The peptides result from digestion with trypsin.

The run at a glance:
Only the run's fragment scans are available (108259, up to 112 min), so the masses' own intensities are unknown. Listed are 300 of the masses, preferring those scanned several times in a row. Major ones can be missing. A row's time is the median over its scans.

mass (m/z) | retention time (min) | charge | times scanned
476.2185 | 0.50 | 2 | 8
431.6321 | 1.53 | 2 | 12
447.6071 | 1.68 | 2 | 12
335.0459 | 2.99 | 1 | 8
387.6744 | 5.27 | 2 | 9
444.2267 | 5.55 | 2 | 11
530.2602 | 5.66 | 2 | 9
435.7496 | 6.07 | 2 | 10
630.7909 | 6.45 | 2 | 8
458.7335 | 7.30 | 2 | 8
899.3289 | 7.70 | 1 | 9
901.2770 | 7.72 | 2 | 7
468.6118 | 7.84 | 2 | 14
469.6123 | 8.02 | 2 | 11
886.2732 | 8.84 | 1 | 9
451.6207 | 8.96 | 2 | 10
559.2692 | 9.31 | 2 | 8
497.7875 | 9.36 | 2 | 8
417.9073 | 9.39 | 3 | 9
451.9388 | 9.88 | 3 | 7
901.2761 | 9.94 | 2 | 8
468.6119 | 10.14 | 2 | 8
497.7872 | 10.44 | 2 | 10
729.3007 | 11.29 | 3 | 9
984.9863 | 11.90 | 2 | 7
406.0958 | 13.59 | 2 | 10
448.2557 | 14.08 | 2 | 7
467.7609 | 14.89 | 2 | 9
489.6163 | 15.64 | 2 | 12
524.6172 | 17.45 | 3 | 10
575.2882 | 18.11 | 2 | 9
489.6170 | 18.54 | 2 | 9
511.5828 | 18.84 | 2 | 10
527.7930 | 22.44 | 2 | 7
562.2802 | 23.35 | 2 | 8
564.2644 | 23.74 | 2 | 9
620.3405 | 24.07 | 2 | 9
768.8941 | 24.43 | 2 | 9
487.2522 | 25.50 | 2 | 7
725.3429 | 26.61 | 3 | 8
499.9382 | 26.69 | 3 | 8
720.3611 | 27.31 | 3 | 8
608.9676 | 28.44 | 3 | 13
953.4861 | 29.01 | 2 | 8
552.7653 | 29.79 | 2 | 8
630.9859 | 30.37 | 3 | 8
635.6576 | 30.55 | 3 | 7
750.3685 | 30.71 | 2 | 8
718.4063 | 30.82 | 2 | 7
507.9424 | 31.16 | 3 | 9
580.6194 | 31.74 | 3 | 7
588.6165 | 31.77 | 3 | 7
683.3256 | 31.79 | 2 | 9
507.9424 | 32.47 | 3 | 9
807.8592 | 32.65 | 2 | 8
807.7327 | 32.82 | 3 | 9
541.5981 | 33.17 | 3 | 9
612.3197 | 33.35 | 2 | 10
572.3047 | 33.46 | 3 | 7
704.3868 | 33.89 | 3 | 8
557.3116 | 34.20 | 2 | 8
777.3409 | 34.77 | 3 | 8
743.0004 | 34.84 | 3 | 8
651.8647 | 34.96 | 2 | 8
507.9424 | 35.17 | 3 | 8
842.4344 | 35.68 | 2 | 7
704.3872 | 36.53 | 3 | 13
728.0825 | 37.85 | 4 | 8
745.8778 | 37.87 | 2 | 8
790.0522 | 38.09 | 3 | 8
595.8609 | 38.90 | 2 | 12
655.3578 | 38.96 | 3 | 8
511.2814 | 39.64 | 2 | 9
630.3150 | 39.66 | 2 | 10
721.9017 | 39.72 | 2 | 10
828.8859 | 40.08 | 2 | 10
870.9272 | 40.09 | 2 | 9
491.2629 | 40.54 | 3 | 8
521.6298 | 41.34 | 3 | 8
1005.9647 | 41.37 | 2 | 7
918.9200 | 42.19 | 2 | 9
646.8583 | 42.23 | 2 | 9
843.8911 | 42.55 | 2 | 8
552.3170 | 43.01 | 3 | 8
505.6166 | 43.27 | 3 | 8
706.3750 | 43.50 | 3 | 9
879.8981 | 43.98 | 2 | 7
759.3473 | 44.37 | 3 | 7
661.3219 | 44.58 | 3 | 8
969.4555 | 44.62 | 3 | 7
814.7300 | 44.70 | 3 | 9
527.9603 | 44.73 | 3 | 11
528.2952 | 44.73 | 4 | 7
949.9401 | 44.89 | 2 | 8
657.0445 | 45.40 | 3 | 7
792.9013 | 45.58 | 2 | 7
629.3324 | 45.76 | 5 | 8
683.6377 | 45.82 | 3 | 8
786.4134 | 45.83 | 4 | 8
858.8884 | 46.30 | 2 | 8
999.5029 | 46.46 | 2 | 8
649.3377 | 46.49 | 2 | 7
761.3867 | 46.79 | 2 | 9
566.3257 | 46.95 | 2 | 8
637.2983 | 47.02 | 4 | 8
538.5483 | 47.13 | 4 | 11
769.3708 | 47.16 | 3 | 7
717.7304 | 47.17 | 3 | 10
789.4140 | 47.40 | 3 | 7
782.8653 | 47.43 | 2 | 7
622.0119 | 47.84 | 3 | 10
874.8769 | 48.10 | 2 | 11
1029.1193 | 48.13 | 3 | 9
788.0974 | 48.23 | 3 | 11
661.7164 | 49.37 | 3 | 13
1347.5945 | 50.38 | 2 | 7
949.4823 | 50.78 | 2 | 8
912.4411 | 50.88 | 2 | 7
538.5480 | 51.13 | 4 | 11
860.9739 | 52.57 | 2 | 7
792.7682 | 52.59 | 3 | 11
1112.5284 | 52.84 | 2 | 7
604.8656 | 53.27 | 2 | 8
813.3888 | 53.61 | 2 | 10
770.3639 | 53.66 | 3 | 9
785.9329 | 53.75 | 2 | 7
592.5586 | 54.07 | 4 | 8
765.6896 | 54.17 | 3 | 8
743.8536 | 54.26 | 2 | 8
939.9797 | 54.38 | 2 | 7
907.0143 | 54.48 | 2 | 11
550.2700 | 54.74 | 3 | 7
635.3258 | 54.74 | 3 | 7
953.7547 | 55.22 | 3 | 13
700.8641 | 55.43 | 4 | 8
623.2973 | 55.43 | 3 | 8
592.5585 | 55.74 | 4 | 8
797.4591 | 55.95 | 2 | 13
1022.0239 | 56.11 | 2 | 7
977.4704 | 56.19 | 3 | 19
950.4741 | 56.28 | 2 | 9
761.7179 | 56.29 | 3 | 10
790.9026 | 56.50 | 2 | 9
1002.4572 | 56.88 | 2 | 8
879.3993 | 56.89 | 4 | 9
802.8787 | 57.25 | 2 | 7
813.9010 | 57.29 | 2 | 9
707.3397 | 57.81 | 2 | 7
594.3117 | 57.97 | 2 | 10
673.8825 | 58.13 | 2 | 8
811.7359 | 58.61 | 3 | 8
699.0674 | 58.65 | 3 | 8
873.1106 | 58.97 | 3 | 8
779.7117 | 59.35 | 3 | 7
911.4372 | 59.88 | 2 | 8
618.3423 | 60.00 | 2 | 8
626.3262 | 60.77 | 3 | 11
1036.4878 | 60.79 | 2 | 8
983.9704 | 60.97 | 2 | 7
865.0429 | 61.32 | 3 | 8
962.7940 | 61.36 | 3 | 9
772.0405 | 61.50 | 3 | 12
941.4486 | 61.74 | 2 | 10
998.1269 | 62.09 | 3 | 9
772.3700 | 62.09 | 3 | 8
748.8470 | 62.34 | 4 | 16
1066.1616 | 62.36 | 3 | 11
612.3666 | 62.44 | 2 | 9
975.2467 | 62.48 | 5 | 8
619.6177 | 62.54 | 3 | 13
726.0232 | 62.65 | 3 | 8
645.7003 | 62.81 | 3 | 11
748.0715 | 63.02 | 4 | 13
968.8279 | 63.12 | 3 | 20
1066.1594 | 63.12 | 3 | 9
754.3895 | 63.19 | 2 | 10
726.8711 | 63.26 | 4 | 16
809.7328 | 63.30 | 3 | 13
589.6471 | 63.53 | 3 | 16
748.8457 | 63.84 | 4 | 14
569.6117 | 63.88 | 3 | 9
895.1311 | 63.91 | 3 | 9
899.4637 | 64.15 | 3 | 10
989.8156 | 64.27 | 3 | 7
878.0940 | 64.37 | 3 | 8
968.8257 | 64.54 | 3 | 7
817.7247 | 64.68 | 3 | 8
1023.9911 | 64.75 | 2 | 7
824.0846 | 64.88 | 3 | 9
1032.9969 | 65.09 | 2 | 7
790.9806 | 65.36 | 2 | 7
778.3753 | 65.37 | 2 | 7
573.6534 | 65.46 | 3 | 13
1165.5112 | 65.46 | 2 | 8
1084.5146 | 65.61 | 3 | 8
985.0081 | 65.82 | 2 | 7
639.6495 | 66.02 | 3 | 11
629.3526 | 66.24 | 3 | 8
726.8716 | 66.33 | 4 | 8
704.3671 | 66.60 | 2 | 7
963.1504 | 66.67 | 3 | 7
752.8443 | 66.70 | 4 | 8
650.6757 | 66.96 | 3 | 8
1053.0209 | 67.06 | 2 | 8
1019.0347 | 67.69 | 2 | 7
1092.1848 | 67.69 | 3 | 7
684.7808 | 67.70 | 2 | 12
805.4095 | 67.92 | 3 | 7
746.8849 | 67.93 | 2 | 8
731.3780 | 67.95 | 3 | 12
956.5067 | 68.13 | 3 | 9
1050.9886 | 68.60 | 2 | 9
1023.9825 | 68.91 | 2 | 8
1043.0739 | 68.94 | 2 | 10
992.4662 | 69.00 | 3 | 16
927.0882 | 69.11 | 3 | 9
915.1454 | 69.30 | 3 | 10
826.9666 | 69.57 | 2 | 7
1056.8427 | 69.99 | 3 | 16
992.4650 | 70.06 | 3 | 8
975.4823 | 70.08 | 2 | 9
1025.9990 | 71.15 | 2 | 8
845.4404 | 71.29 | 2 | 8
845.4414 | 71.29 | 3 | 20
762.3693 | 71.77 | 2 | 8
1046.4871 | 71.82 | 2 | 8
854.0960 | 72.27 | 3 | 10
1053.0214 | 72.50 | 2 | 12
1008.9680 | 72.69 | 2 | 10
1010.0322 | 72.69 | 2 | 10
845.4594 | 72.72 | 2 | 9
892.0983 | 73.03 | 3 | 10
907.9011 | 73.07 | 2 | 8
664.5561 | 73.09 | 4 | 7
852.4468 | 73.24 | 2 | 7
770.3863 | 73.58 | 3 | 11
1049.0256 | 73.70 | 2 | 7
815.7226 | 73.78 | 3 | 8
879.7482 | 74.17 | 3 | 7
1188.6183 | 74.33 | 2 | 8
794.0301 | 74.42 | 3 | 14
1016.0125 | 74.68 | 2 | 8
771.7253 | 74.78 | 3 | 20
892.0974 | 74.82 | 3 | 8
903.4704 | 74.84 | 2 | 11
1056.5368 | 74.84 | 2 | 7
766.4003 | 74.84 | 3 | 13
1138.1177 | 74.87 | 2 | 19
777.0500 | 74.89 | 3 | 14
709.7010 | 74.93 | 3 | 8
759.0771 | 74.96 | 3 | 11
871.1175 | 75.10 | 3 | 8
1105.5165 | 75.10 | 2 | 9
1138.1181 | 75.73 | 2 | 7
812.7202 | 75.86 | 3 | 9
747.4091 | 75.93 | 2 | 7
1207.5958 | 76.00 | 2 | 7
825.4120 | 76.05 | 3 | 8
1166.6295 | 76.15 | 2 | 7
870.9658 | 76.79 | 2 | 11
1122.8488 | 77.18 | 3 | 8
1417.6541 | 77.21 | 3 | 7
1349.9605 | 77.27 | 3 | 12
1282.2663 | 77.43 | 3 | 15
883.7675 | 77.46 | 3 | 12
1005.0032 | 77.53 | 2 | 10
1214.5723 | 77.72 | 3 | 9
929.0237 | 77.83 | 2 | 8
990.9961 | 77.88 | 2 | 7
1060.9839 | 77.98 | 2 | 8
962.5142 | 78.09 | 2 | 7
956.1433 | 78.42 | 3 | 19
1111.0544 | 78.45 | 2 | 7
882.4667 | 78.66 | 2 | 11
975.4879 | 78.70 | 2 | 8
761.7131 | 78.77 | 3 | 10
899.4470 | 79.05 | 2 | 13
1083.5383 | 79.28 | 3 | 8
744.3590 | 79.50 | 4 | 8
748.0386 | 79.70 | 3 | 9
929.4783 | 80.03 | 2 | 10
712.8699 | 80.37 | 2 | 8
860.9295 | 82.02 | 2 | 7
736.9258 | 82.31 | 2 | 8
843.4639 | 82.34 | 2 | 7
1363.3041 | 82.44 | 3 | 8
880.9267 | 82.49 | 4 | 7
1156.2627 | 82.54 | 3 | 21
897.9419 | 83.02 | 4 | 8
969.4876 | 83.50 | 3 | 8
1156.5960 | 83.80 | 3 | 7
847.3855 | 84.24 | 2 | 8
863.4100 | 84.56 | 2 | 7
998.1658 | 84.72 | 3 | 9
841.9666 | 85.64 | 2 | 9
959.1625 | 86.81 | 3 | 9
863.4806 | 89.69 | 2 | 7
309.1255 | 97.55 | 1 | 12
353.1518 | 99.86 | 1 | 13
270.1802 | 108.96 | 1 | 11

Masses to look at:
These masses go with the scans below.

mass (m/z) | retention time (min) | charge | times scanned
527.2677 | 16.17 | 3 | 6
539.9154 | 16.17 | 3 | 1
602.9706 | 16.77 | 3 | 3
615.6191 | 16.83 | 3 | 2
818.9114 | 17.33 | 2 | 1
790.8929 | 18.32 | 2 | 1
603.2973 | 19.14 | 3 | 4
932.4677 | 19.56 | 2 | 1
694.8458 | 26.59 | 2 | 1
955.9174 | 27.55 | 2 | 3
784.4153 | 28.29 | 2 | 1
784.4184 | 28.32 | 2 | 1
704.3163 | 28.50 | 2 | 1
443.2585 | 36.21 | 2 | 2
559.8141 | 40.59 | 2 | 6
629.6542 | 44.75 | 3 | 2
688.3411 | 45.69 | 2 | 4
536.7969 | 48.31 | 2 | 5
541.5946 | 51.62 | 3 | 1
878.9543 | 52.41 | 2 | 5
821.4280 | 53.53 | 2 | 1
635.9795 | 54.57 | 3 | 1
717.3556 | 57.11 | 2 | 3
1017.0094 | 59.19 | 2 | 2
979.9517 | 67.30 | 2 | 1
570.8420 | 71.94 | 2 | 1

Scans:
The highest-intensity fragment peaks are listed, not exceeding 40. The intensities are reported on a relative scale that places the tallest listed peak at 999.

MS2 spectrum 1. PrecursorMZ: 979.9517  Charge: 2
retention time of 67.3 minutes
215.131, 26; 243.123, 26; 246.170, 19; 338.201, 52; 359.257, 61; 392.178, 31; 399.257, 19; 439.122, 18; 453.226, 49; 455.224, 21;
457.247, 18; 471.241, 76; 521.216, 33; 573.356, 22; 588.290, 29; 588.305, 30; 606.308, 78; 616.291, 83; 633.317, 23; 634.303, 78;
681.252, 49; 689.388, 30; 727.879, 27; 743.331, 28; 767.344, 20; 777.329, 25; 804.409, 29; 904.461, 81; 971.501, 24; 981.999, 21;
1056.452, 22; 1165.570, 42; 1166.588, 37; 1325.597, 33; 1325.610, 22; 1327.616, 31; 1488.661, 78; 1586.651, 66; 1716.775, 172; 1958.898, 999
Fragment matches:
573.356 → y(5)
904.461 → y(8) +TDD
1165.570 → y(11) +GGF
1325.610 → y(12) +C(+57.02)
1488.661 → y(13) +Y
1716.775 → y(15) +ID
471.241 → b(4)
634.303 → b(5) +Y
1586.651 → y(14)-NH3
338.201 → b(3)-H2O
453.226 → b(4)-H2O
616.291 → b(5)-H2O
606.308 → a(5)
1958.898 → parent
392.178 → internal IDY
Sequence: ELIDYC(+57.02)GGFTDDDVLVK
Assignment confidence: probable, 90%
Competing matches: none found

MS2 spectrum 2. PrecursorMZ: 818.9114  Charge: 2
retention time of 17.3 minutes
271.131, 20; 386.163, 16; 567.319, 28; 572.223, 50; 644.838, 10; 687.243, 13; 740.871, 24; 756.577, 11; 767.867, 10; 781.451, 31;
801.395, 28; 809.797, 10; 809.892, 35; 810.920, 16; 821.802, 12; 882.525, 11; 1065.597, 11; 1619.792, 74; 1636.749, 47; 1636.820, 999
Fragment matches:
567.319 → y(4)
781.451 → y(6) +TL
1065.597 → y(9) +GQV
740.871 → y(13)++
386.163 → b(3) +(+57.02)-VND
572.223 → b(5) +GE
1636.820 → parent
Sequence: (+57.02)-VNDGEGQVTLTYKR
Assignment confidence: uncertain, 40%
Competing matches: none found

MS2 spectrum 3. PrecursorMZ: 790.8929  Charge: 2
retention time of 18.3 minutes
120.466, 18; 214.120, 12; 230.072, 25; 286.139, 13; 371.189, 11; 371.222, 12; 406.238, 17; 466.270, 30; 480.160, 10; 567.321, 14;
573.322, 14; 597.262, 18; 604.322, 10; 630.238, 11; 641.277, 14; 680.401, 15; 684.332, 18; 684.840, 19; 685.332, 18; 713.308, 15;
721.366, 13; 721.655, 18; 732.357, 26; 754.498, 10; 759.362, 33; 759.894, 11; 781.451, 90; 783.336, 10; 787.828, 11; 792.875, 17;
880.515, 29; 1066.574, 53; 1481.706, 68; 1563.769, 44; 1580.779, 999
Fragment matches:
466.270 → y(3) +YKR
567.321 → y(4) +T
680.401 → y(5) +L
781.451 → y(6) +T
880.515 → y(7) +V
1066.574 → y(9) +GQ(+0.98)
684.332 → y(12)++ +DGE
1481.706 → y(13) +N
214.120 → b(2) +VN
732.357 → y(13)-H2O++
1580.779 → parent
684.840 → y(12)++ isotope
Sequence: VNDGEGQ(+0.98)VTLTYKR
Assignment confidence: secure, 98%
Competing matches: none found

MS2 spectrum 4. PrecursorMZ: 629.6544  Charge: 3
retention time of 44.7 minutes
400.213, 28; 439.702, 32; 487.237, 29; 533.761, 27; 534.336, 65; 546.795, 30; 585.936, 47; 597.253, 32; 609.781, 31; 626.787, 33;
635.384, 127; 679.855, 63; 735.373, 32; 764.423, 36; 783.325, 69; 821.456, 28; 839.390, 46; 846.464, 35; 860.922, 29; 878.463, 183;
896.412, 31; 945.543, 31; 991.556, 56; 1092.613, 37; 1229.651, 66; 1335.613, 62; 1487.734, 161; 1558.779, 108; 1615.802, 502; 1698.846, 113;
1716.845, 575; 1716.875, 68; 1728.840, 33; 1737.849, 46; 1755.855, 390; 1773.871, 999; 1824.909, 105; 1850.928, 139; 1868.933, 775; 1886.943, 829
Fragment matches:
534.336 → y(4)
635.384 → y(5) +T
764.423 → y(6) +E
821.456 → y(7) +G
878.463 → y(8) +G
991.556 → y(9) +L
1092.613 → y(10) +T
546.795 → y(10)++
1229.651 → y(11) +H
679.855 → y(12)++ +E
1487.734 → y(13) +E
1558.779 → y(14) +A
1615.802 → y(15) +G
1716.845 → y(16) +T
1773.871 → y(17) +G
400.213 → b(5)
896.412 → b(9)
533.761 → b(11)++ +LG
626.787 → b(13)++ +GE
735.373 → y(13)-H2O++
1698.846 → y(16)-H2O
1755.855 → y(17)-H2O
439.702 → b(9)-H2O++
1335.613 → b(14)-H2O
1886.943 → parent
Sequence: IGTGAEEHTLGGETVLFR
Assignment confidence: secure, 99%
Competing matches: none found

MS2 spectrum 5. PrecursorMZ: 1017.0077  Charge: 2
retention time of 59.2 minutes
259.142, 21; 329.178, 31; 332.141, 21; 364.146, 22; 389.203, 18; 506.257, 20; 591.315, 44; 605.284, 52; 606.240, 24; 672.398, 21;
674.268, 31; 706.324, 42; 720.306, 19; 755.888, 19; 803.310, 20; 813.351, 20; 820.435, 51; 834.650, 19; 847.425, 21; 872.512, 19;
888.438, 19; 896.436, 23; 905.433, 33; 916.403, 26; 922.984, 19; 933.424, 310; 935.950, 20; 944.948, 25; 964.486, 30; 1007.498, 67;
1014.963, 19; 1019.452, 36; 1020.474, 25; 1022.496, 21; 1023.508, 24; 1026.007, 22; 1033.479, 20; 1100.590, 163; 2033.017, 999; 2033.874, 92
Fragment matches:
389.203 → y(3) +NQK
591.315 → y(5) +TT
706.324 → y(6) +D
1100.590 → y(10)
896.436 → y(16)++
329.178 → b(3) +LQS
605.284 → b(5) +EF
720.306 → b(6) +D
933.424 → b(8) +NV
916.403 → b(8)-NH3
905.433 → a(8)
364.146 → internal SEF
Sequence: LQSEFDNVPLALDTTNQK
Assignment confidence: probable, 90%
Competing matches: none found

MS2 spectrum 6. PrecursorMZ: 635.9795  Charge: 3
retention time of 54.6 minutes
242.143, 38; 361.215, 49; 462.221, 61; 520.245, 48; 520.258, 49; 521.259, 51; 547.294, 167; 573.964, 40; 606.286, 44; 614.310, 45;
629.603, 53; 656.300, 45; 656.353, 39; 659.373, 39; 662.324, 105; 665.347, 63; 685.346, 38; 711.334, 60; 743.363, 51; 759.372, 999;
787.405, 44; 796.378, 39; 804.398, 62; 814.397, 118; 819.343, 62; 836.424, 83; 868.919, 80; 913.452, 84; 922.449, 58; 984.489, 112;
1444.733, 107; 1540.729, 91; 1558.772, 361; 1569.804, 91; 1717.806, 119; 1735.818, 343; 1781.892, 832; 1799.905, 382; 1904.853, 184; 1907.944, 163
Fragment matches:
361.215 → y(3) +SVR
547.294 → y(4) +W
662.324 → y(5) +D
759.372 → y(6) +P
922.449 → y(7) +Y
1735.818 → y(14)
656.353 → b(6)
913.452 → b(8) +QE
984.489 → b(9) +A
1717.806 → y(14)-H2O
Sequence: GIEDKLQEAYPDWSVR
Assignment confidence: secure, 99%
Competing matches: none found

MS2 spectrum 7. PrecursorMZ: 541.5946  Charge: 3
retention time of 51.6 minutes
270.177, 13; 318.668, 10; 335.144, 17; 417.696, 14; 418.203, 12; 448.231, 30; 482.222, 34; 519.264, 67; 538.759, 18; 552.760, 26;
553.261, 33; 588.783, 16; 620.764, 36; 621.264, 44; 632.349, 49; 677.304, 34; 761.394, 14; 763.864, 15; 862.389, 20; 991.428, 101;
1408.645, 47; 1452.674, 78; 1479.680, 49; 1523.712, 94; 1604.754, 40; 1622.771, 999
Fragment matches:
335.144 → y(2) +C(+57.02)R
448.231 → y(3) +I
519.264 → y(4) +A
632.349 → y(5) +L
761.394 → y(6) +E
620.764 → y(10)++
677.304 → y(11)++ +I
1452.674 → y(12) +V
1523.712 → y(13) +A
270.177 → b(3) +VAV
862.389 → b(8)
991.428 → b(9) +E
1622.771 → parent
621.264 → y(10)++ isotope
Sequence: VAVIPTNEELAIC(+57.02)R with a calcium ion in place of two protons (+37.947 Da); the site is not settled
Assignment confidence: probable, 90%
Competing matches: none found

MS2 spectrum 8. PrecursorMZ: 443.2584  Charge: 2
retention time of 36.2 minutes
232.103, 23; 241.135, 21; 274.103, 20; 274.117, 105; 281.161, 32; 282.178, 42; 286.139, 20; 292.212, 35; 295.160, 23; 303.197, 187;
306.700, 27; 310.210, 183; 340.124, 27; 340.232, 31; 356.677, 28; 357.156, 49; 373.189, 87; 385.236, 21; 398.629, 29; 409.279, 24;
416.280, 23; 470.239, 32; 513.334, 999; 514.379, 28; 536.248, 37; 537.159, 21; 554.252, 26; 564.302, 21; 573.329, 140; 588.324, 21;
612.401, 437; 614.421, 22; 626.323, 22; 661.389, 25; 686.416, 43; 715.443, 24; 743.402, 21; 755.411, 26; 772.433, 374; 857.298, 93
Fragment matches:
303.197 → y(3) +VGK
416.280 → y(4) +I
513.334 → y(5) +P
612.401 → y(6) +V
306.700 → y(6)++
772.433 → y(7) +C(+57.02)
274.117 → b(2) +IC(+57.02)
373.189 → b(3) +V
470.239 → b(4) +P
755.411 → y(7)-NH3
310.210 → internal VPI
357.156 → internal C(+57.02)VP
409.279 → internal VPIV
Sequence: IC(+57.02)VPIVGK
Assignment confidence: secure, 98%
Competing matches: none found

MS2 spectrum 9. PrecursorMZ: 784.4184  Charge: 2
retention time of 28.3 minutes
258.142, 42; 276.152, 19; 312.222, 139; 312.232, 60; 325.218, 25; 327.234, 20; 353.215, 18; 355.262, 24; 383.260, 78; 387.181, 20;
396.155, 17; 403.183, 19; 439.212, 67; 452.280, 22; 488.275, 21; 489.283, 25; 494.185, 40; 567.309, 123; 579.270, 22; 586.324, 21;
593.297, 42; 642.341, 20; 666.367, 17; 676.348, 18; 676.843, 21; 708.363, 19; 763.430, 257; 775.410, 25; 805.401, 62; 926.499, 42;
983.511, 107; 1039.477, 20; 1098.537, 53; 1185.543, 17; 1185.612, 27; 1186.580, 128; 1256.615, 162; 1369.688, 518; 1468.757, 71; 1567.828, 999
Fragment matches:
276.152 → y(2) +EK
439.212 → y(3) +Y
567.309 → y(4) +K
666.367 → y(5) +V
763.430 → y(6) +P
926.499 → y(7) +Y
983.511 → y(8) +G
1098.537 → y(9) +D
593.297 → y(10)++ +S
1256.615 → y(11) +A
1369.688 → y(12) +L
1468.757 → y(13) +V
312.222 → b(3) +VVL
383.260 → b(4) +A
642.341 → b(7) +SDG
805.401 → b(8) +Y
258.142 → y(2)-H2O
676.348 → y(12)-H2O++
676.843 → y(12)-NH3++
452.280 → b(5)-H2O
775.410 → parent-H2O++
1567.828 → parent
325.218 → internal PVK
Sequence: VVLASDGYPVKYEK
Assignment confidence: secure, 99%
Competing matches: none found

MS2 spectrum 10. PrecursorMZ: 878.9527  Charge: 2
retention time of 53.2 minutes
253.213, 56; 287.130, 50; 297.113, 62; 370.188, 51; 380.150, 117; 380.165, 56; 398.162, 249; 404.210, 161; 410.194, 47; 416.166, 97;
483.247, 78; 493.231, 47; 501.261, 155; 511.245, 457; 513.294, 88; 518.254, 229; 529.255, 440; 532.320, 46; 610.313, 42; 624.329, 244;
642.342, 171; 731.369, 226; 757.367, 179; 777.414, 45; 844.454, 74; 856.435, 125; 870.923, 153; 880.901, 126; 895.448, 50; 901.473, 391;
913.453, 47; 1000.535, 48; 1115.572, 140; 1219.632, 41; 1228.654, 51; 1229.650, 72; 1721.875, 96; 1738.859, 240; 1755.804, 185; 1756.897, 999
Fragment matches:
404.210 → y(4)
518.254 → y(5) +N
731.369 → y(7) +NV
844.454 → y(8) +I
901.473 → y(9) +G
1000.535 → y(10) +V
1115.572 → y(11) +D
1228.654 → y(12) +I
529.255 → b(5)
642.342 → b(6) +I
757.367 → b(7) +D
856.435 → b(8) +V
913.453 → b(9) +G
777.414 → y(15)-NH3++
297.113 → b(3)-H2O
398.162 → b(4)-H2O
511.245 → b(5)-H2O
624.329 → b(6)-H2O
895.448 → b(9)-H2O
287.130 → a(3)
501.261 → a(5)
1756.897 → parent
1229.650 → y(12) isotope
Sequence: EGQTIIDVGINVNAEGK
Assignment confidence: secure, 99%
Competing matches: none found

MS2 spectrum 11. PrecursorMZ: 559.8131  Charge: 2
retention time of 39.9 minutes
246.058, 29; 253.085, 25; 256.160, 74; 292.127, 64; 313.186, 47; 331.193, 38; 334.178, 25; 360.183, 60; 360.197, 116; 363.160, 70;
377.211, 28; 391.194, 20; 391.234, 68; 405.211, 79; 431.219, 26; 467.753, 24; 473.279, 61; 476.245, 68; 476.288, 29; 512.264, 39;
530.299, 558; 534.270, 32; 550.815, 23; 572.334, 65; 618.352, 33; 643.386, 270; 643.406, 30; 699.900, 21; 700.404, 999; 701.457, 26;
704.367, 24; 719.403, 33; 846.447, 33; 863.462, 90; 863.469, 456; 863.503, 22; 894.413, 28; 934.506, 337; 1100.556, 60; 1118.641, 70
Fragment matches:
360.197 → y(4)
473.279 → y(5) +I
530.299 → y(6) +G
643.386 → y(7) +L
700.404 → y(8) +G
863.469 → y(9) +Y
934.506 → y(10) +A
467.753 → y(10)++
256.160 → b(3) +ALA
476.245 → b(5) +YG
846.447 → y(9)-NH3
550.815 → parent-H2O++
292.127 → internal AYG
391.194 → internal YGLG
405.211 → internal LAYG
Sequence: ALAYGLGIGGAR
Assignment confidence: secure, 99%
Competing matches: none found

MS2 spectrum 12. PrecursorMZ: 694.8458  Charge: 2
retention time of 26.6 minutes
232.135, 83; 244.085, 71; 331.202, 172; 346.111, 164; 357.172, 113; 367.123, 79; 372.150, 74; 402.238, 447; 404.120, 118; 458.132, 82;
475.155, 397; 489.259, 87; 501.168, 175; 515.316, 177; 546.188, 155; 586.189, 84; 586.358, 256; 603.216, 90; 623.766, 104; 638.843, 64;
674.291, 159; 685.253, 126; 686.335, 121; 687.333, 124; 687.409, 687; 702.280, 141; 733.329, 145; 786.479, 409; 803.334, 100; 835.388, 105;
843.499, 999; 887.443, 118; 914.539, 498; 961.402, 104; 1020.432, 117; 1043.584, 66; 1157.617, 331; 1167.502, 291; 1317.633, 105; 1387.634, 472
Fragment matches:
232.135 → y(2) +GR
331.202 → y(3) +V
402.238 → y(4) +A
515.316 → y(5) +I
586.358 → y(6) +A
687.409 → y(7) +T
786.479 → y(8) +V
843.499 → y(9) +G
914.539 → y(10) +A
1043.584 → y(11) +E
1157.617 → y(12) +N
1317.633 → y(13) +C(+57.02)
346.111 → b(3) +AC(+57.02)N
475.155 → b(4) +E
546.188 → b(5) +A
603.216 → b(6) +G
702.280 → b(7) +V
803.334 → b(8) +T
458.132 → b(4)-NH3
586.189 → b(6)-NH3
685.253 → b(7)-NH3
674.291 → a(7)
686.335 → parent-NH3++
357.172 → internal EAGV
372.150 → internal NEAG
404.120 → internal C(+57.02)NE
Sequence: AC(+57.02)NEAGVTAIAVGR
Assignment confidence: secure, 99%
Competing matches: none found

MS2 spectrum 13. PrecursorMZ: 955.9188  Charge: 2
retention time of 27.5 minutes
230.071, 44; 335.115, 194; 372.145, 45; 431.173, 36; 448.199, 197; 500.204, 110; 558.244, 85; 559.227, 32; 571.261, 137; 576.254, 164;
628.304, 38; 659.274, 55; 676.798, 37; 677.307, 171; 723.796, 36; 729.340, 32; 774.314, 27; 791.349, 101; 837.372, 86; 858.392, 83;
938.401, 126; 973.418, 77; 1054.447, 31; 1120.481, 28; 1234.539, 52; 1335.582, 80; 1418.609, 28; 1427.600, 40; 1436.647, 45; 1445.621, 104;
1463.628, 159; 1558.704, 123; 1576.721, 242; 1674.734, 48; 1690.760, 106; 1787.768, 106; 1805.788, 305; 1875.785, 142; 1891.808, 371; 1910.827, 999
Fragment matches:
335.115 → y(3) +NDS
448.199 → y(4) +L
576.254 → y(5) +Q
677.307 → y(6) +T
791.349 → y(7) +N
372.145 → b(4)
500.204 → b(5) +Q
628.304 → b(6) +K
729.340 → b(7) +T
858.392 → b(8) +E
973.418 → b(9) +D
1120.481 → b(10) +F
1234.539 → b(11) +N
1335.582 → b(12) +T
1463.628 → b(13) +Q
1576.721 → b(14) +L
1690.760 → b(15) +N
1805.788 → b(16) +D
431.173 → y(4)-NH3
558.244 → y(5)-H2O
559.227 → y(5)-NH3
774.314 → y(7)-NH3
1445.621 → b(13)-H2O
723.796 → b(13)-NH3++
1558.704 → b(14)-H2O
837.372 → b(15)-NH3++
1787.768 → b(16)-H2O
1910.827 → parent
Sequence: DNAAQKTEDFNTQLNDS
Assignment confidence: secure, 99%
Competing matches: none found

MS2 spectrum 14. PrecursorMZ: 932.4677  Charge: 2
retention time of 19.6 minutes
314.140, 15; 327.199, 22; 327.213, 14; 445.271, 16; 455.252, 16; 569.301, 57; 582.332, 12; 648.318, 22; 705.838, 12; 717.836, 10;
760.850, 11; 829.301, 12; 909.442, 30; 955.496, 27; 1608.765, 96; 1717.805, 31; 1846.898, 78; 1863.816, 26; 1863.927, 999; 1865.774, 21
Fragment matches:
445.271 → y(4)
582.332 → y(5) +H
955.496 → y(8) +PEF
648.318 → y(11)++ +PNE
1608.765 → y(14) +AQN
327.199 → b(3) +(+57.02)-VVA
455.252 → b(4) +Q
569.301 → b(5) +N
909.442 → b(8) +PNE
1717.805 → b(15)
760.850 → y(13)-NH3++
1863.927 → parent
Sequence: (+57.02)-VVAQNPNEPEFHQAVK
Assignment confidence: uncertain, 40%
Competing matches: none found

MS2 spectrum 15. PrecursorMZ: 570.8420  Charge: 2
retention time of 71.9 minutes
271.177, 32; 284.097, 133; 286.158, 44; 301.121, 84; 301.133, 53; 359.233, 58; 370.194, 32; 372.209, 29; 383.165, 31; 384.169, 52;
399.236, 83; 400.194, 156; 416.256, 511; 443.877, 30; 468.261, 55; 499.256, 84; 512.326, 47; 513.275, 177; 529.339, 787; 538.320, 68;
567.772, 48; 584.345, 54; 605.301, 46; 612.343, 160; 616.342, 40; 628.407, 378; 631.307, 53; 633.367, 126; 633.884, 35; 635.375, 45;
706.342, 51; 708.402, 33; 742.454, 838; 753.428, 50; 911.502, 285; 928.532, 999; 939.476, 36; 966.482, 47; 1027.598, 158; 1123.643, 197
Fragment matches:
359.233 → y(3) +ALR
416.256 → y(4) +G
529.339 → y(5) +L
628.407 → y(6) +V
742.454 → y(7) +N
928.532 → y(8) +W
1027.598 → y(9) +V
399.236 → b(3) +IVW
513.275 → b(4) +N
612.343 → b(5) +V
271.177 → y(2)-NH3
911.502 → y(8)-NH3
708.402 → b(6)-NH3
584.345 → a(5)
400.194 → internal VWN
Sequence: IVWNVLGALR
Assignment confidence: secure, 99%
Competing matches: none found

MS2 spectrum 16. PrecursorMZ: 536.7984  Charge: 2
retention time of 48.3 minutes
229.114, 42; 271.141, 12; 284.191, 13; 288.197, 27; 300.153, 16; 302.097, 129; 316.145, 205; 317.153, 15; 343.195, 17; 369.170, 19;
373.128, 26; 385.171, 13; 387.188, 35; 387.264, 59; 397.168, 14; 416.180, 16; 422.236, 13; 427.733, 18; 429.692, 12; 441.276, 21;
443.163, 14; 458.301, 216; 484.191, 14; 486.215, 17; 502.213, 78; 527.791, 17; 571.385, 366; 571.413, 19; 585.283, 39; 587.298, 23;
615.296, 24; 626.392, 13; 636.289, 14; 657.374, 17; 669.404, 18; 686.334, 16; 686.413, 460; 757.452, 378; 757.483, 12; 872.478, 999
Fragment matches:
288.197 → y(2) +LR
387.264 → y(3) +V
458.301 → y(4) +A
571.385 → y(5) +I
686.413 → y(6) +D
757.452 → y(7) +A
872.478 → y(8) +D
316.145 → b(3) +SLD
387.188 → b(4) +A
502.213 → b(5) +D
615.296 → b(6) +I
686.334 → b(7) +A
441.276 → y(4)-NH3
669.404 → y(6)-NH3
427.733 → y(8)-H2O++
369.170 → b(4)-H2O
587.298 → a(6)
527.791 → parent-H2O++
300.153 → internal LDA
302.097 → internal DAD
Sequence: SLDADIAVLR
Assignment confidence: probable, 95%
Competing matches: none found

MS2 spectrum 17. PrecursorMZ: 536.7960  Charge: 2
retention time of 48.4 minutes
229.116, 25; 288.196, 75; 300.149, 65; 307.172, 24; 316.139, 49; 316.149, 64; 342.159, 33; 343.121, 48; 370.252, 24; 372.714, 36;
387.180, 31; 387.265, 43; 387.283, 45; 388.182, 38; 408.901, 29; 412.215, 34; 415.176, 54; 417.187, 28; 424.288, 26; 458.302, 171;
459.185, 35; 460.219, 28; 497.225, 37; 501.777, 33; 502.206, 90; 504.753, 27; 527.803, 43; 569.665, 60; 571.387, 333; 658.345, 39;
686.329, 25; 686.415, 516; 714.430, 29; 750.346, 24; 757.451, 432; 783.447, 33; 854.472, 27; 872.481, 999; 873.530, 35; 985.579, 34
Same precursor as scan 16 and at about the same time. Shared peaks include scan 16's b(7), y(2), y(3), y(4), y(5), y(6), y(7) and y(8).
Fragment matches:
288.196 → y(2) +LR
387.265 → y(3) +V
458.302 → y(4) +A
571.387 → y(5) +I
686.415 → y(6) +D
757.451 → y(7) +A
872.481 → y(8) +D
985.579 → y(9) +L
316.149 → b(3) +SLD
387.180 → b(4) +A
502.206 → b(5) +D
686.329 → b(7) +IA
370.252 → y(3)-NH3
854.472 → y(8)-H2O
527.803 → parent-H2O++
229.116 → internal LD
415.176 → internal LDAD
Sequence: SLDADIAVLR
Assignment confidence: secure, 99%
Competing matches: none found

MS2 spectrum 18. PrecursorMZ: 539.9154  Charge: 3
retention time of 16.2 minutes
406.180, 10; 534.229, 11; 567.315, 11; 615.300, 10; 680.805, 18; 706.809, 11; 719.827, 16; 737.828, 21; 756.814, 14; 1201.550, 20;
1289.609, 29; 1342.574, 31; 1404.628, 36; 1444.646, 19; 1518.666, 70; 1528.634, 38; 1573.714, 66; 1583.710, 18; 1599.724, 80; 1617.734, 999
Fragment matches:
567.315 → y(4)
1289.609 → y(11)
1404.628 → y(12) +D
1518.666 → y(13) +N
Sequence: VNDGEGQVTLTYKR with a calcium ion in place of two protons (+37.947 Da) (unlocalised)
Assignment confidence: uncertain, 40%
Competing matches: none found

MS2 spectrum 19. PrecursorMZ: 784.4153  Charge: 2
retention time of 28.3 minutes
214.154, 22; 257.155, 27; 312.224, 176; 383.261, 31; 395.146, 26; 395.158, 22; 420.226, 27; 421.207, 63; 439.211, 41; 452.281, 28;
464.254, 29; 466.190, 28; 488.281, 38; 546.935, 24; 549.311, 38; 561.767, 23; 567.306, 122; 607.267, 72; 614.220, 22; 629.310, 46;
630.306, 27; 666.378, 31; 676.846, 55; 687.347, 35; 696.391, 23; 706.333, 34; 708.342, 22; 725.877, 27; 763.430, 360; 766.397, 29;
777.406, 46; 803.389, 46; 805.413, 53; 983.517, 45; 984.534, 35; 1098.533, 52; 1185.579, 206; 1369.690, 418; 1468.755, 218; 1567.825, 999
Same precursor as scan 9 and at about the same time. The peaks in common include that scan's y(3), y(4), y(5), y(6), y(8), y(9), y(12) and y(13).
Fragment matches:
439.211 → y(3) +YEK
567.306 → y(4) +K
666.378 → y(5) +V
763.430 → y(6) +P
983.517 → y(8) +GY
1098.533 → y(9) +D
1185.579 → y(10) +S
1369.690 → y(12) +LA
1468.755 → y(13) +V
312.224 → b(3) +VVL
383.261 → b(4) +A
805.413 → b(8)
421.207 → y(3)-H2O
549.311 → y(4)-H2O
676.846 → y(12)-NH3++
725.877 → y(13)-H2O++
452.281 → b(5)-H2O
777.406 → a(8)
1567.825 → parent
488.281 → internal YPVK
Sequence: VVLASDGYPVKYEK
Assignment confidence: secure, 99%
Competing matches: none found

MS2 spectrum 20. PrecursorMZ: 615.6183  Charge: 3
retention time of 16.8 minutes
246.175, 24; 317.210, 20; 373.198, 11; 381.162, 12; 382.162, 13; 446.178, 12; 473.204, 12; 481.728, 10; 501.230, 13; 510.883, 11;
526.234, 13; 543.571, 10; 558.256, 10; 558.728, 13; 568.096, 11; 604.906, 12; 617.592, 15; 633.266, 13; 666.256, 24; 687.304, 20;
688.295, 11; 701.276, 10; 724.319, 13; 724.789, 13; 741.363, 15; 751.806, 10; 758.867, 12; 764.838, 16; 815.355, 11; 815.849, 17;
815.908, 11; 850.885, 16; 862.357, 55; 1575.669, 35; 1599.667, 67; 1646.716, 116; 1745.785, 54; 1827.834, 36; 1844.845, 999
Fragment matches:
724.319 → y(12)++
1575.669 → y(13) +Q
1646.716 → y(14) +A
1745.785 → y(15) +V
764.838 → b(13)++
1599.667 → b(14) +A
815.355 → y(14)-NH3++
1844.845 → parent
815.849 → y(14)-NH3++ isotope
Sequence: VVAQNPNEPEFHQAVK plus a calcium ion in place of two protons (+37.947 Da), site not determined
Assignment confidence: uncertain, 40%
Competing matches: none found

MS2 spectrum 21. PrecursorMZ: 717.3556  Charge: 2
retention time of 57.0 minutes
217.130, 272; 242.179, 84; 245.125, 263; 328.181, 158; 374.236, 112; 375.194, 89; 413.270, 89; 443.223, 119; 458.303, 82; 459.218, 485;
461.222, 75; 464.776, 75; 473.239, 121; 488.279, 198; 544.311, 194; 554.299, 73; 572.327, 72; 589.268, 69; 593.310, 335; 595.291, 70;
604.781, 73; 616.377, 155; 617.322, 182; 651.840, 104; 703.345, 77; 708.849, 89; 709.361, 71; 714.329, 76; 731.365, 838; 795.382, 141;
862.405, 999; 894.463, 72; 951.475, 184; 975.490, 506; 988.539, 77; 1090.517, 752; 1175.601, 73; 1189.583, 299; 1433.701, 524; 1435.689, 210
Fragment matches:
374.236 → y(3) +LNK
488.279 → y(5) +GG
617.322 → y(6) +E
731.365 → y(7) +N
862.405 → y(8) +M
975.490 → y(9) +L
1090.517 → y(10) +D
1189.583 → y(11) +V
595.291 → y(11)++
651.840 → y(12)++ +L
459.218 → b(4)
703.345 → b(6) +LM
714.329 → y(7)-NH3
554.299 → b(5)-H2O
708.849 → parent-NH3++
1433.701 → parent
Sequence: MLVDLMNEGGLNK
Assignment confidence: secure, 99%
Competing matches: none found

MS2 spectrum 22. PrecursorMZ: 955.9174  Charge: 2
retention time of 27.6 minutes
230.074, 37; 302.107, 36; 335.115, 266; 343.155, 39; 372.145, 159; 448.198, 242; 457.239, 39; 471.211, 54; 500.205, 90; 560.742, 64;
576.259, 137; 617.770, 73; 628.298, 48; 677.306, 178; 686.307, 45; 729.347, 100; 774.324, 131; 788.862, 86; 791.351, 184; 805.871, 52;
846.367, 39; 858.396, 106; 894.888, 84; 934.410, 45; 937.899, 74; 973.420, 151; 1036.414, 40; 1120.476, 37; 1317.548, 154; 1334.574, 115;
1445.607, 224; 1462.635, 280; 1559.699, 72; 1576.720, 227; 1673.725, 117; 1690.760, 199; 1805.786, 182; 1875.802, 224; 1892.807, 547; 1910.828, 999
Same precursor as scan 13 and at about the same time. Shared peaks include scan 13's b(14), b(15), b(16), y(3), y(4), y(5), y(6) and y(7).
Fragment matches:
335.115 → y(3) +NDS
448.198 → y(4) +L
576.259 → y(5) +Q
677.306 → y(6) +T
791.351 → y(7) +N
805.871 → y(14)++
230.074 → b(2) +DN
372.145 → b(4) +AA
500.205 → b(5) +Q
628.298 → b(6) +K
729.347 → b(7) +T
858.396 → b(8) +E
973.420 → b(9) +D
1120.476 → b(10) +F
560.742 → b(10)++
617.770 → b(11)++ +N
1576.720 → b(14) +TQL
788.862 → b(14)++
1690.760 → b(15) +N
1805.786 → b(16) +D
774.324 → y(7)-NH3
1036.414 → y(9)-NH3
1317.548 → b(12)-H2O
1445.607 → b(13)-H2O
1559.699 → b(14)-NH3
1673.725 → b(15)-NH3
894.888 → b(16)-NH3++
1910.828 → parent
457.239 → internal NTQL
Sequence: DNAAQKTEDFNTQLNDS
Assignment confidence: secure, 99%
Competing matches: none found

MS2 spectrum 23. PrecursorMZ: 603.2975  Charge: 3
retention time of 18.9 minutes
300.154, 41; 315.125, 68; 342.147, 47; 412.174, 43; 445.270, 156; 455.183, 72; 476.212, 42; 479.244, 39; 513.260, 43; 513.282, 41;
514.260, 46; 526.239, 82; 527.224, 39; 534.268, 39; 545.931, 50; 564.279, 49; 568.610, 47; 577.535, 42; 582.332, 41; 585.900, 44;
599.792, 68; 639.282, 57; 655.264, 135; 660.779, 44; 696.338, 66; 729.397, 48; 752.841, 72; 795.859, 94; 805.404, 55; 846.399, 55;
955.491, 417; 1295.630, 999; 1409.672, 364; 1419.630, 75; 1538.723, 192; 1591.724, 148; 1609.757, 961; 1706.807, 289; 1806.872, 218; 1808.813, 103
Fragment matches:
445.270 → y(4)
582.332 → y(5) +H
729.397 → y(6) +F
955.491 → y(8) +PE
599.792 → y(10)++ +NE
1295.630 → y(11) +P
1409.672 → y(12) +N
1538.723 → y(13) +Q(+0.98)
1609.757 → y(14) +A
513.260 → b(5)
696.338 → y(12)-H2O++
1591.724 → y(14)-H2O
846.399 → y(15)-NH3++
300.154 → internal VAQ(+0.98)
315.125 → internal AQ(+0.98)N
455.183 → internal Q(+0.98)NPN
639.282 → internal PEFHQ
Sequence: VVAQ(+0.98)NPNEPEFHQAVK
Assignment confidence: uncertain, 50%
Competing matches: VVAQN(+0.98)PNEPEFHQAVK [uncertain, 40%]

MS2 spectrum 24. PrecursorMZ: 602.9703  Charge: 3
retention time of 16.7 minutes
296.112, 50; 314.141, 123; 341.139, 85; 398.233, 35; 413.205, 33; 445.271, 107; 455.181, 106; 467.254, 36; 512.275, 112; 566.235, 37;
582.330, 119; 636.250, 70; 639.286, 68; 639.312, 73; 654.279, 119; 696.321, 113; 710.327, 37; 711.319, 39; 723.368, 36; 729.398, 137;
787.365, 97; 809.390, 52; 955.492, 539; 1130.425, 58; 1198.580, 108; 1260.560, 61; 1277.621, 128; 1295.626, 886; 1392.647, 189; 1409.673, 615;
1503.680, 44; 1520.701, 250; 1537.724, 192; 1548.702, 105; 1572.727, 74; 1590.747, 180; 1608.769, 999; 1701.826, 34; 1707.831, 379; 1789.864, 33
Fragment matches:
445.271 → y(4)
582.330 → y(5) +H
729.398 → y(6) +F
955.492 → y(8) +PE
1198.580 → y(10) +NE
1295.626 → y(11) +P
1409.673 → y(12) +N
1537.724 → y(13) +Q
1608.769 → y(14) +A
1707.831 → y(15) +V
398.233 → b(4)
512.275 → b(5) +N
723.368 → b(7) +PN
1277.621 → y(11)-H2O
639.312 → y(11)-H2O++
1392.647 → y(12)-NH3
696.321 → y(12)-H2O++
1520.701 → y(13)-NH3
1590.747 → y(14)-H2O
314.141 → internal AQN
455.181 → internal NPNE
639.286 → internal PEFHQ
Sequence: VVAQNPNEPEFHQAVK
Assignment confidence: secure, 99%
Competing matches: none found

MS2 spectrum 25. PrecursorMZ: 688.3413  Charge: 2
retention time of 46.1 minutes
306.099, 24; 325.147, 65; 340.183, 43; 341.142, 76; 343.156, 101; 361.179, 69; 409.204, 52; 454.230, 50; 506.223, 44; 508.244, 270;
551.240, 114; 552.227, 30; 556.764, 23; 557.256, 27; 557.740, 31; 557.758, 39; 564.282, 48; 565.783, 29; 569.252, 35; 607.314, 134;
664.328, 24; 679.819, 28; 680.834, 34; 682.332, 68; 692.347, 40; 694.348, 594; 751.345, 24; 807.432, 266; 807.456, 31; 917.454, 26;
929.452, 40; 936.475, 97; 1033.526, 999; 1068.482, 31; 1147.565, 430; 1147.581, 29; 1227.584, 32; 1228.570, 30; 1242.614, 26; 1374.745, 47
Fragment matches:
361.179 → y(3) +EGR
508.244 → y(4) +F
607.314 → y(5) +V
694.348 → y(6) +S
807.432 → y(7) +I
936.475 → y(8) +E
1033.526 → y(9) +P
1147.581 → y(10) +N
343.156 → b(3) +EVN
569.252 → b(5) +PE
682.332 → b(6) +I
565.783 → y(10)-NH3++
325.147 → b(3)-H2O
551.240 → b(5)-H2O
552.227 → b(5)-NH3
664.328 → b(6)-H2O
751.345 → b(7)-H2O
679.819 → parent-NH3++
340.183 → internal PEI
341.142 → internal NPE
454.230 → internal NPEI
Sequence: EVNPEISVFEGR
Assignment confidence: secure, 99%
Competing matches: none found

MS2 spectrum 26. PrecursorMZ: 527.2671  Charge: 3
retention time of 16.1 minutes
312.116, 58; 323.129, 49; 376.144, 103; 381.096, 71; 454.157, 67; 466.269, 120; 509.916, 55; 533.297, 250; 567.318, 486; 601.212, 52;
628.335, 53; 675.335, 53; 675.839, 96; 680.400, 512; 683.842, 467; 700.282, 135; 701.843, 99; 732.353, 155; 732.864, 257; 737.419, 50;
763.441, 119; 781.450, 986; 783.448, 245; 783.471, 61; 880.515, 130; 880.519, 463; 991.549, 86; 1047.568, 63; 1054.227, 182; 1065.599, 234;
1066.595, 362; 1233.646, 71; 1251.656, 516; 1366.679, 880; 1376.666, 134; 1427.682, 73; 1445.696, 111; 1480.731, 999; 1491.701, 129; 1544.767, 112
Compared with scan 3, the neutral mass is about 0.99 Da lighter. Shared peaks include that scan's y(3), y(4), y(5), y(6) and y(7). Shifted by that mass, divided by the ion's charge: that scan's y(9) to 1065.599, y(12)++ to 683.842, y(13) to 1480.731.
Fragment matches:
466.269 → y(3) +YKR
567.318 → y(4) +T
680.400 → y(5) +L
781.450 → y(6) +T
880.519 → y(7) +V
1065.599 → y(9) +GQ
533.297 → y(9)++
1251.656 → y(11) +GE
1366.679 → y(12) +D
683.842 → y(12)++
1480.731 → y(13) +N
700.282 → b(7)
763.441 → y(6)-H2O
991.549 → y(8)-NH3
1047.568 → y(9)-H2O
1233.646 → y(11)-H2O
675.335 → y(12)-NH3++
732.353 → y(13)-NH3++
312.116 → b(3)-NH3
Sequence: VNDGEGQVTLTYKR
Assignment confidence: secure, 99%
Competing matches: none found

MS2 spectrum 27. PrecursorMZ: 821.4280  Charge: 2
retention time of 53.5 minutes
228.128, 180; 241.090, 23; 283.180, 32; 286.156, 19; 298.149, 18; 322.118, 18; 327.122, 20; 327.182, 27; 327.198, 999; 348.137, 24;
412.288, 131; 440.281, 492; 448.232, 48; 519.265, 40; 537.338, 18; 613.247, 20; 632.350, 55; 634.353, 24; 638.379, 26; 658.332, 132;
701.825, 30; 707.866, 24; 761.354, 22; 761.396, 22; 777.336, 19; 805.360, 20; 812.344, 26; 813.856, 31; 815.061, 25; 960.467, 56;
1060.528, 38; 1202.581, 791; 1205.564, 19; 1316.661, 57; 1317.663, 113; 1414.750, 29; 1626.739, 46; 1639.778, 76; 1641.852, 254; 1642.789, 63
Relative to scan 7, this peptide measures about 19.08 Da heavier. Recurring here: that scan's y(3), y(4), y(5) and y(6).
Fragment matches:
448.232 → y(3) +IC(+57.02)R
519.265 → y(4) +A
632.350 → y(5) +L
761.396 → y(6) +E
1202.581 → y(10)
658.332 → y(11)++ +I
1414.750 → y(12) +V
707.866 → y(12)++
228.128 → b(2) +(+57.02)-VA
327.198 → b(3) +V
440.281 → b(4) +I
537.338 → b(5) +P
638.379 → b(6) +T
412.288 → a(4)
1641.852 → parent
Sequence: (+57.02)-VAVIPTNEELAIC(+57.02)R
Assignment confidence: favoured, 75%
Competing matches: none found

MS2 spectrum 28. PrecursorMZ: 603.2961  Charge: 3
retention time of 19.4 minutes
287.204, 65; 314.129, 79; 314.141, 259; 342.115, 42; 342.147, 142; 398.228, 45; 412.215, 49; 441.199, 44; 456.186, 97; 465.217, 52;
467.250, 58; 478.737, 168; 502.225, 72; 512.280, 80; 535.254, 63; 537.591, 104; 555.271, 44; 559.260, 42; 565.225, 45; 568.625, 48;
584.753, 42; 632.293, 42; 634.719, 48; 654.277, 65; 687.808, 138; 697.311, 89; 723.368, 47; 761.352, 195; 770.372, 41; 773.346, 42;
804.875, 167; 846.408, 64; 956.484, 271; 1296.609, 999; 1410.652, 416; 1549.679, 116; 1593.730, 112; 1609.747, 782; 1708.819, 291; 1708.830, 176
Fragment matches:
956.484 → y(8)
478.737 → y(8)++
1296.609 → y(11) +PNE
1410.652 → y(12) +N
1609.747 → y(14) +AQ
1708.830 → y(15) +V
512.280 → b(5)
723.368 → b(7) +PN
697.311 → y(12)-NH3++
761.352 → y(13)-NH3++
846.408 → y(15)-NH3++
773.346 → b(14)-NH3++
314.141 → internal AQN
Sequence: VVAQNPNEPEFHQ(+0.98)AVK
Assignment confidence: uncertain, 40%
Competing matches: none found

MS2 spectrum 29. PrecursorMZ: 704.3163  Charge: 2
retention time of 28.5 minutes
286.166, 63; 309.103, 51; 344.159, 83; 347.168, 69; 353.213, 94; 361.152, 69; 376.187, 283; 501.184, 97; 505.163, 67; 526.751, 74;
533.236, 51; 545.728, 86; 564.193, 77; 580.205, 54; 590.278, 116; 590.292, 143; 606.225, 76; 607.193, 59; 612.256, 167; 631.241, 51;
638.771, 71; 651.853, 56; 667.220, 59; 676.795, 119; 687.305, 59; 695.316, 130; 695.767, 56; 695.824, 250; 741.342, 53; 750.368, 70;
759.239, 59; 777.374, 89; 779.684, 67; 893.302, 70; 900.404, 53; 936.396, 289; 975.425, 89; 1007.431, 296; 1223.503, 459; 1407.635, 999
Fragment matches:
376.187 → y(3) +NSR
590.292 → y(5) +DV
936.396 → y(7) +C(+57.02)W
1007.431 → y(8) +A
1223.503 → y(10) +TD
612.256 → y(10)++
638.771 → y(11)-H2O++
695.316 → parent-H2O++
Sequence: LATDAC(+57.02)WDVNSR
Assignment confidence: probable, 90%
Competing matches: none found

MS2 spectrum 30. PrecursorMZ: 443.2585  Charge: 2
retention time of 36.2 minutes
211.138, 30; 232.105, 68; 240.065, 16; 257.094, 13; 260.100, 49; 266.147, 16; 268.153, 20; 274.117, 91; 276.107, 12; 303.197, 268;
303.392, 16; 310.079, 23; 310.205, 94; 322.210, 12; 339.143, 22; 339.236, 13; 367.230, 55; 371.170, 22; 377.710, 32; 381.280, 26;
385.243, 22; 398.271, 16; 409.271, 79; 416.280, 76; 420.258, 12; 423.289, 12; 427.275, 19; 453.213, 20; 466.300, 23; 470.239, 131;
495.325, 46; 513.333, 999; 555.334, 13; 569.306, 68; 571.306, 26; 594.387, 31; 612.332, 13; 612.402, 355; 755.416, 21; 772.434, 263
The same precursor as scan 8 and at about the same time. The peaks in common include that scan's b(2), b(4), y(3), y(4), y(5), y(6) and y(7).
Fragment matches:
303.197 → y(3) +VGK
416.280 → y(4) +I
513.333 → y(5) +P
612.402 → y(6) +V
772.434 → y(7) +C(+57.02)
274.117 → b(2) +IC(+57.02)
470.239 → b(4) +VP
398.271 → y(4)-H2O
755.416 → y(7)-NH3
367.230 → internal PIVG
Sequence: IC(+57.02)VPIVGK
Assignment confidence: secure, 99%
Competing matches: none found

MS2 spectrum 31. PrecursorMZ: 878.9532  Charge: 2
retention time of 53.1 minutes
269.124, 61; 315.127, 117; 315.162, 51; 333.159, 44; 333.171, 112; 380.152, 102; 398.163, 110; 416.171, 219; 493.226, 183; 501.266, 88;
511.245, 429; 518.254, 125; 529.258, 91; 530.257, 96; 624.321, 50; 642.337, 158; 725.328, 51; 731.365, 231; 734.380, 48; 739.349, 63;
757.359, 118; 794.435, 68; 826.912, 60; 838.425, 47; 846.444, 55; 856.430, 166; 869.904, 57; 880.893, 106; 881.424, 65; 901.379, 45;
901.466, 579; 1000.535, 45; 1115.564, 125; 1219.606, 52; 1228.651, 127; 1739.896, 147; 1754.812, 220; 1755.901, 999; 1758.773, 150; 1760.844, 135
The same precursor as scan 10 and at about the same time. The peaks in common include that scan's b(7), b(8), y(5), y(7), y(9), y(10), y(11) and y(12).
Fragment matches:
333.171 → y(3) +EGK
518.254 → y(5) +NA
731.365 → y(7) +NV
901.466 → y(9) +GI
1000.535 → y(10) +V
1115.564 → y(11) +D
1228.651 → y(12) +I
315.127 → b(3) +EGQ
416.171 → b(4) +T
529.258 → b(5) +I
642.337 → b(6) +I
757.359 → b(7) +D
856.430 → b(8) +V
315.162 → y(3)-H2O
398.163 → b(4)-H2O
511.245 → b(5)-H2O
624.321 → b(6)-H2O
739.349 → b(7)-H2O
838.425 → b(8)-H2O
501.266 → a(5)
Sequence: EGQTIIDVGINVNAEGK
Assignment confidence: secure, 99%
Competing matches: none found

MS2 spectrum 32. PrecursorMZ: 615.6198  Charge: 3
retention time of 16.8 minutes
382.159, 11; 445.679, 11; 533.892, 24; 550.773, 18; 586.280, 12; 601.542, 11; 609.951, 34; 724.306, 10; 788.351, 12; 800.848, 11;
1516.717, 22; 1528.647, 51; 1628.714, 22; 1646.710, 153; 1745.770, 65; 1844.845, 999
Fragment matches:
724.306 → y(12)++
788.351 → y(13)++ +Q
1646.710 → y(14) +A
1745.770 → y(15) +V
1528.647 → b(13)
1628.714 → y(14)-H2O
609.951 → parent-NH3+++
1844.845 → parent
Sequence: VVAQNPNEPEFHQAVK with a calcium ion in place of two protons (+37.947 Da) (unlocalised)
Assignment confidence: uncertain, 40%
Competing matches: none found

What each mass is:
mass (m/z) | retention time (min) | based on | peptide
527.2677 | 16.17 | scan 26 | VNDGEGQVTLTYKR
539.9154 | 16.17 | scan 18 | VNDGEGQVTLTYKR + a calcium ion in place of two protons (+37.947 Da) (site open) (only a guess)
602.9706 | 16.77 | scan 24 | VVAQNPNEPEFHQAVK
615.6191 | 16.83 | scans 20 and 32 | VVAQNPNEPEFHQAVK plus a calcium ion in place of two protons (+37.947 Da), site not determined (only a guess)
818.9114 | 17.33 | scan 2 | (+57.02)-VNDGEGQVTLTYKR (only a guess)
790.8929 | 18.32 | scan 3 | VNDGEGQ(+0.98)VTLTYKR
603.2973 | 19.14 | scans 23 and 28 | VVAQ(+0.98)NPNEPEFHQAVK (site uncertain)
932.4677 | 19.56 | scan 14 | (+57.02)-VVAQNPNEPEFHQAVK (only a guess)
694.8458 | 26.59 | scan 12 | AC(+57.02)NEAGVTAIAVGR
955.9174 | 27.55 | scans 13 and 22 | DNAAQKTEDFNTQLNDS
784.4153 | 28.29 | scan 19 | VVLASDGYPVKYEK
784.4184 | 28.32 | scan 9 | VVLASDGYPVKYEK
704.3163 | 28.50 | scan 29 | LATDAC(+57.02)WDVNSR
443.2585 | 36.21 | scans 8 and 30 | IC(+57.02)VPIVGK
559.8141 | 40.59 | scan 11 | ALAYGLGIGGAR
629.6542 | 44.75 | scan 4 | IGTGAEEHTLGGETVLFR
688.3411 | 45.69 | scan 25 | EVNPEISVFEGR
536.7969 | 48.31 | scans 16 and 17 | SLDADIAVLR
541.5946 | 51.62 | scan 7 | VAVIPTNEELAIC(+57.02)R with a calcium ion in place of two protons (+37.947 Da) (unlocalised)
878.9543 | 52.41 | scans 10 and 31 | EGQTIIDVGINVNAEGK
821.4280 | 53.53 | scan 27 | (+57.02)-VAVIPTNEELAIC(+57.02)R (uncertain)
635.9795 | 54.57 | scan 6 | GIEDKLQEAYPDWSVR
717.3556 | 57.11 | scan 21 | MLVDLMNEGGLNK
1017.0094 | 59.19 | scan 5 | LQSEFDNVPLALDTTNQK
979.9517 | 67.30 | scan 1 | ELIDYC(+57.02)GGFTDDDVLVK
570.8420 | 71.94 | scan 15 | IVWNVLGALR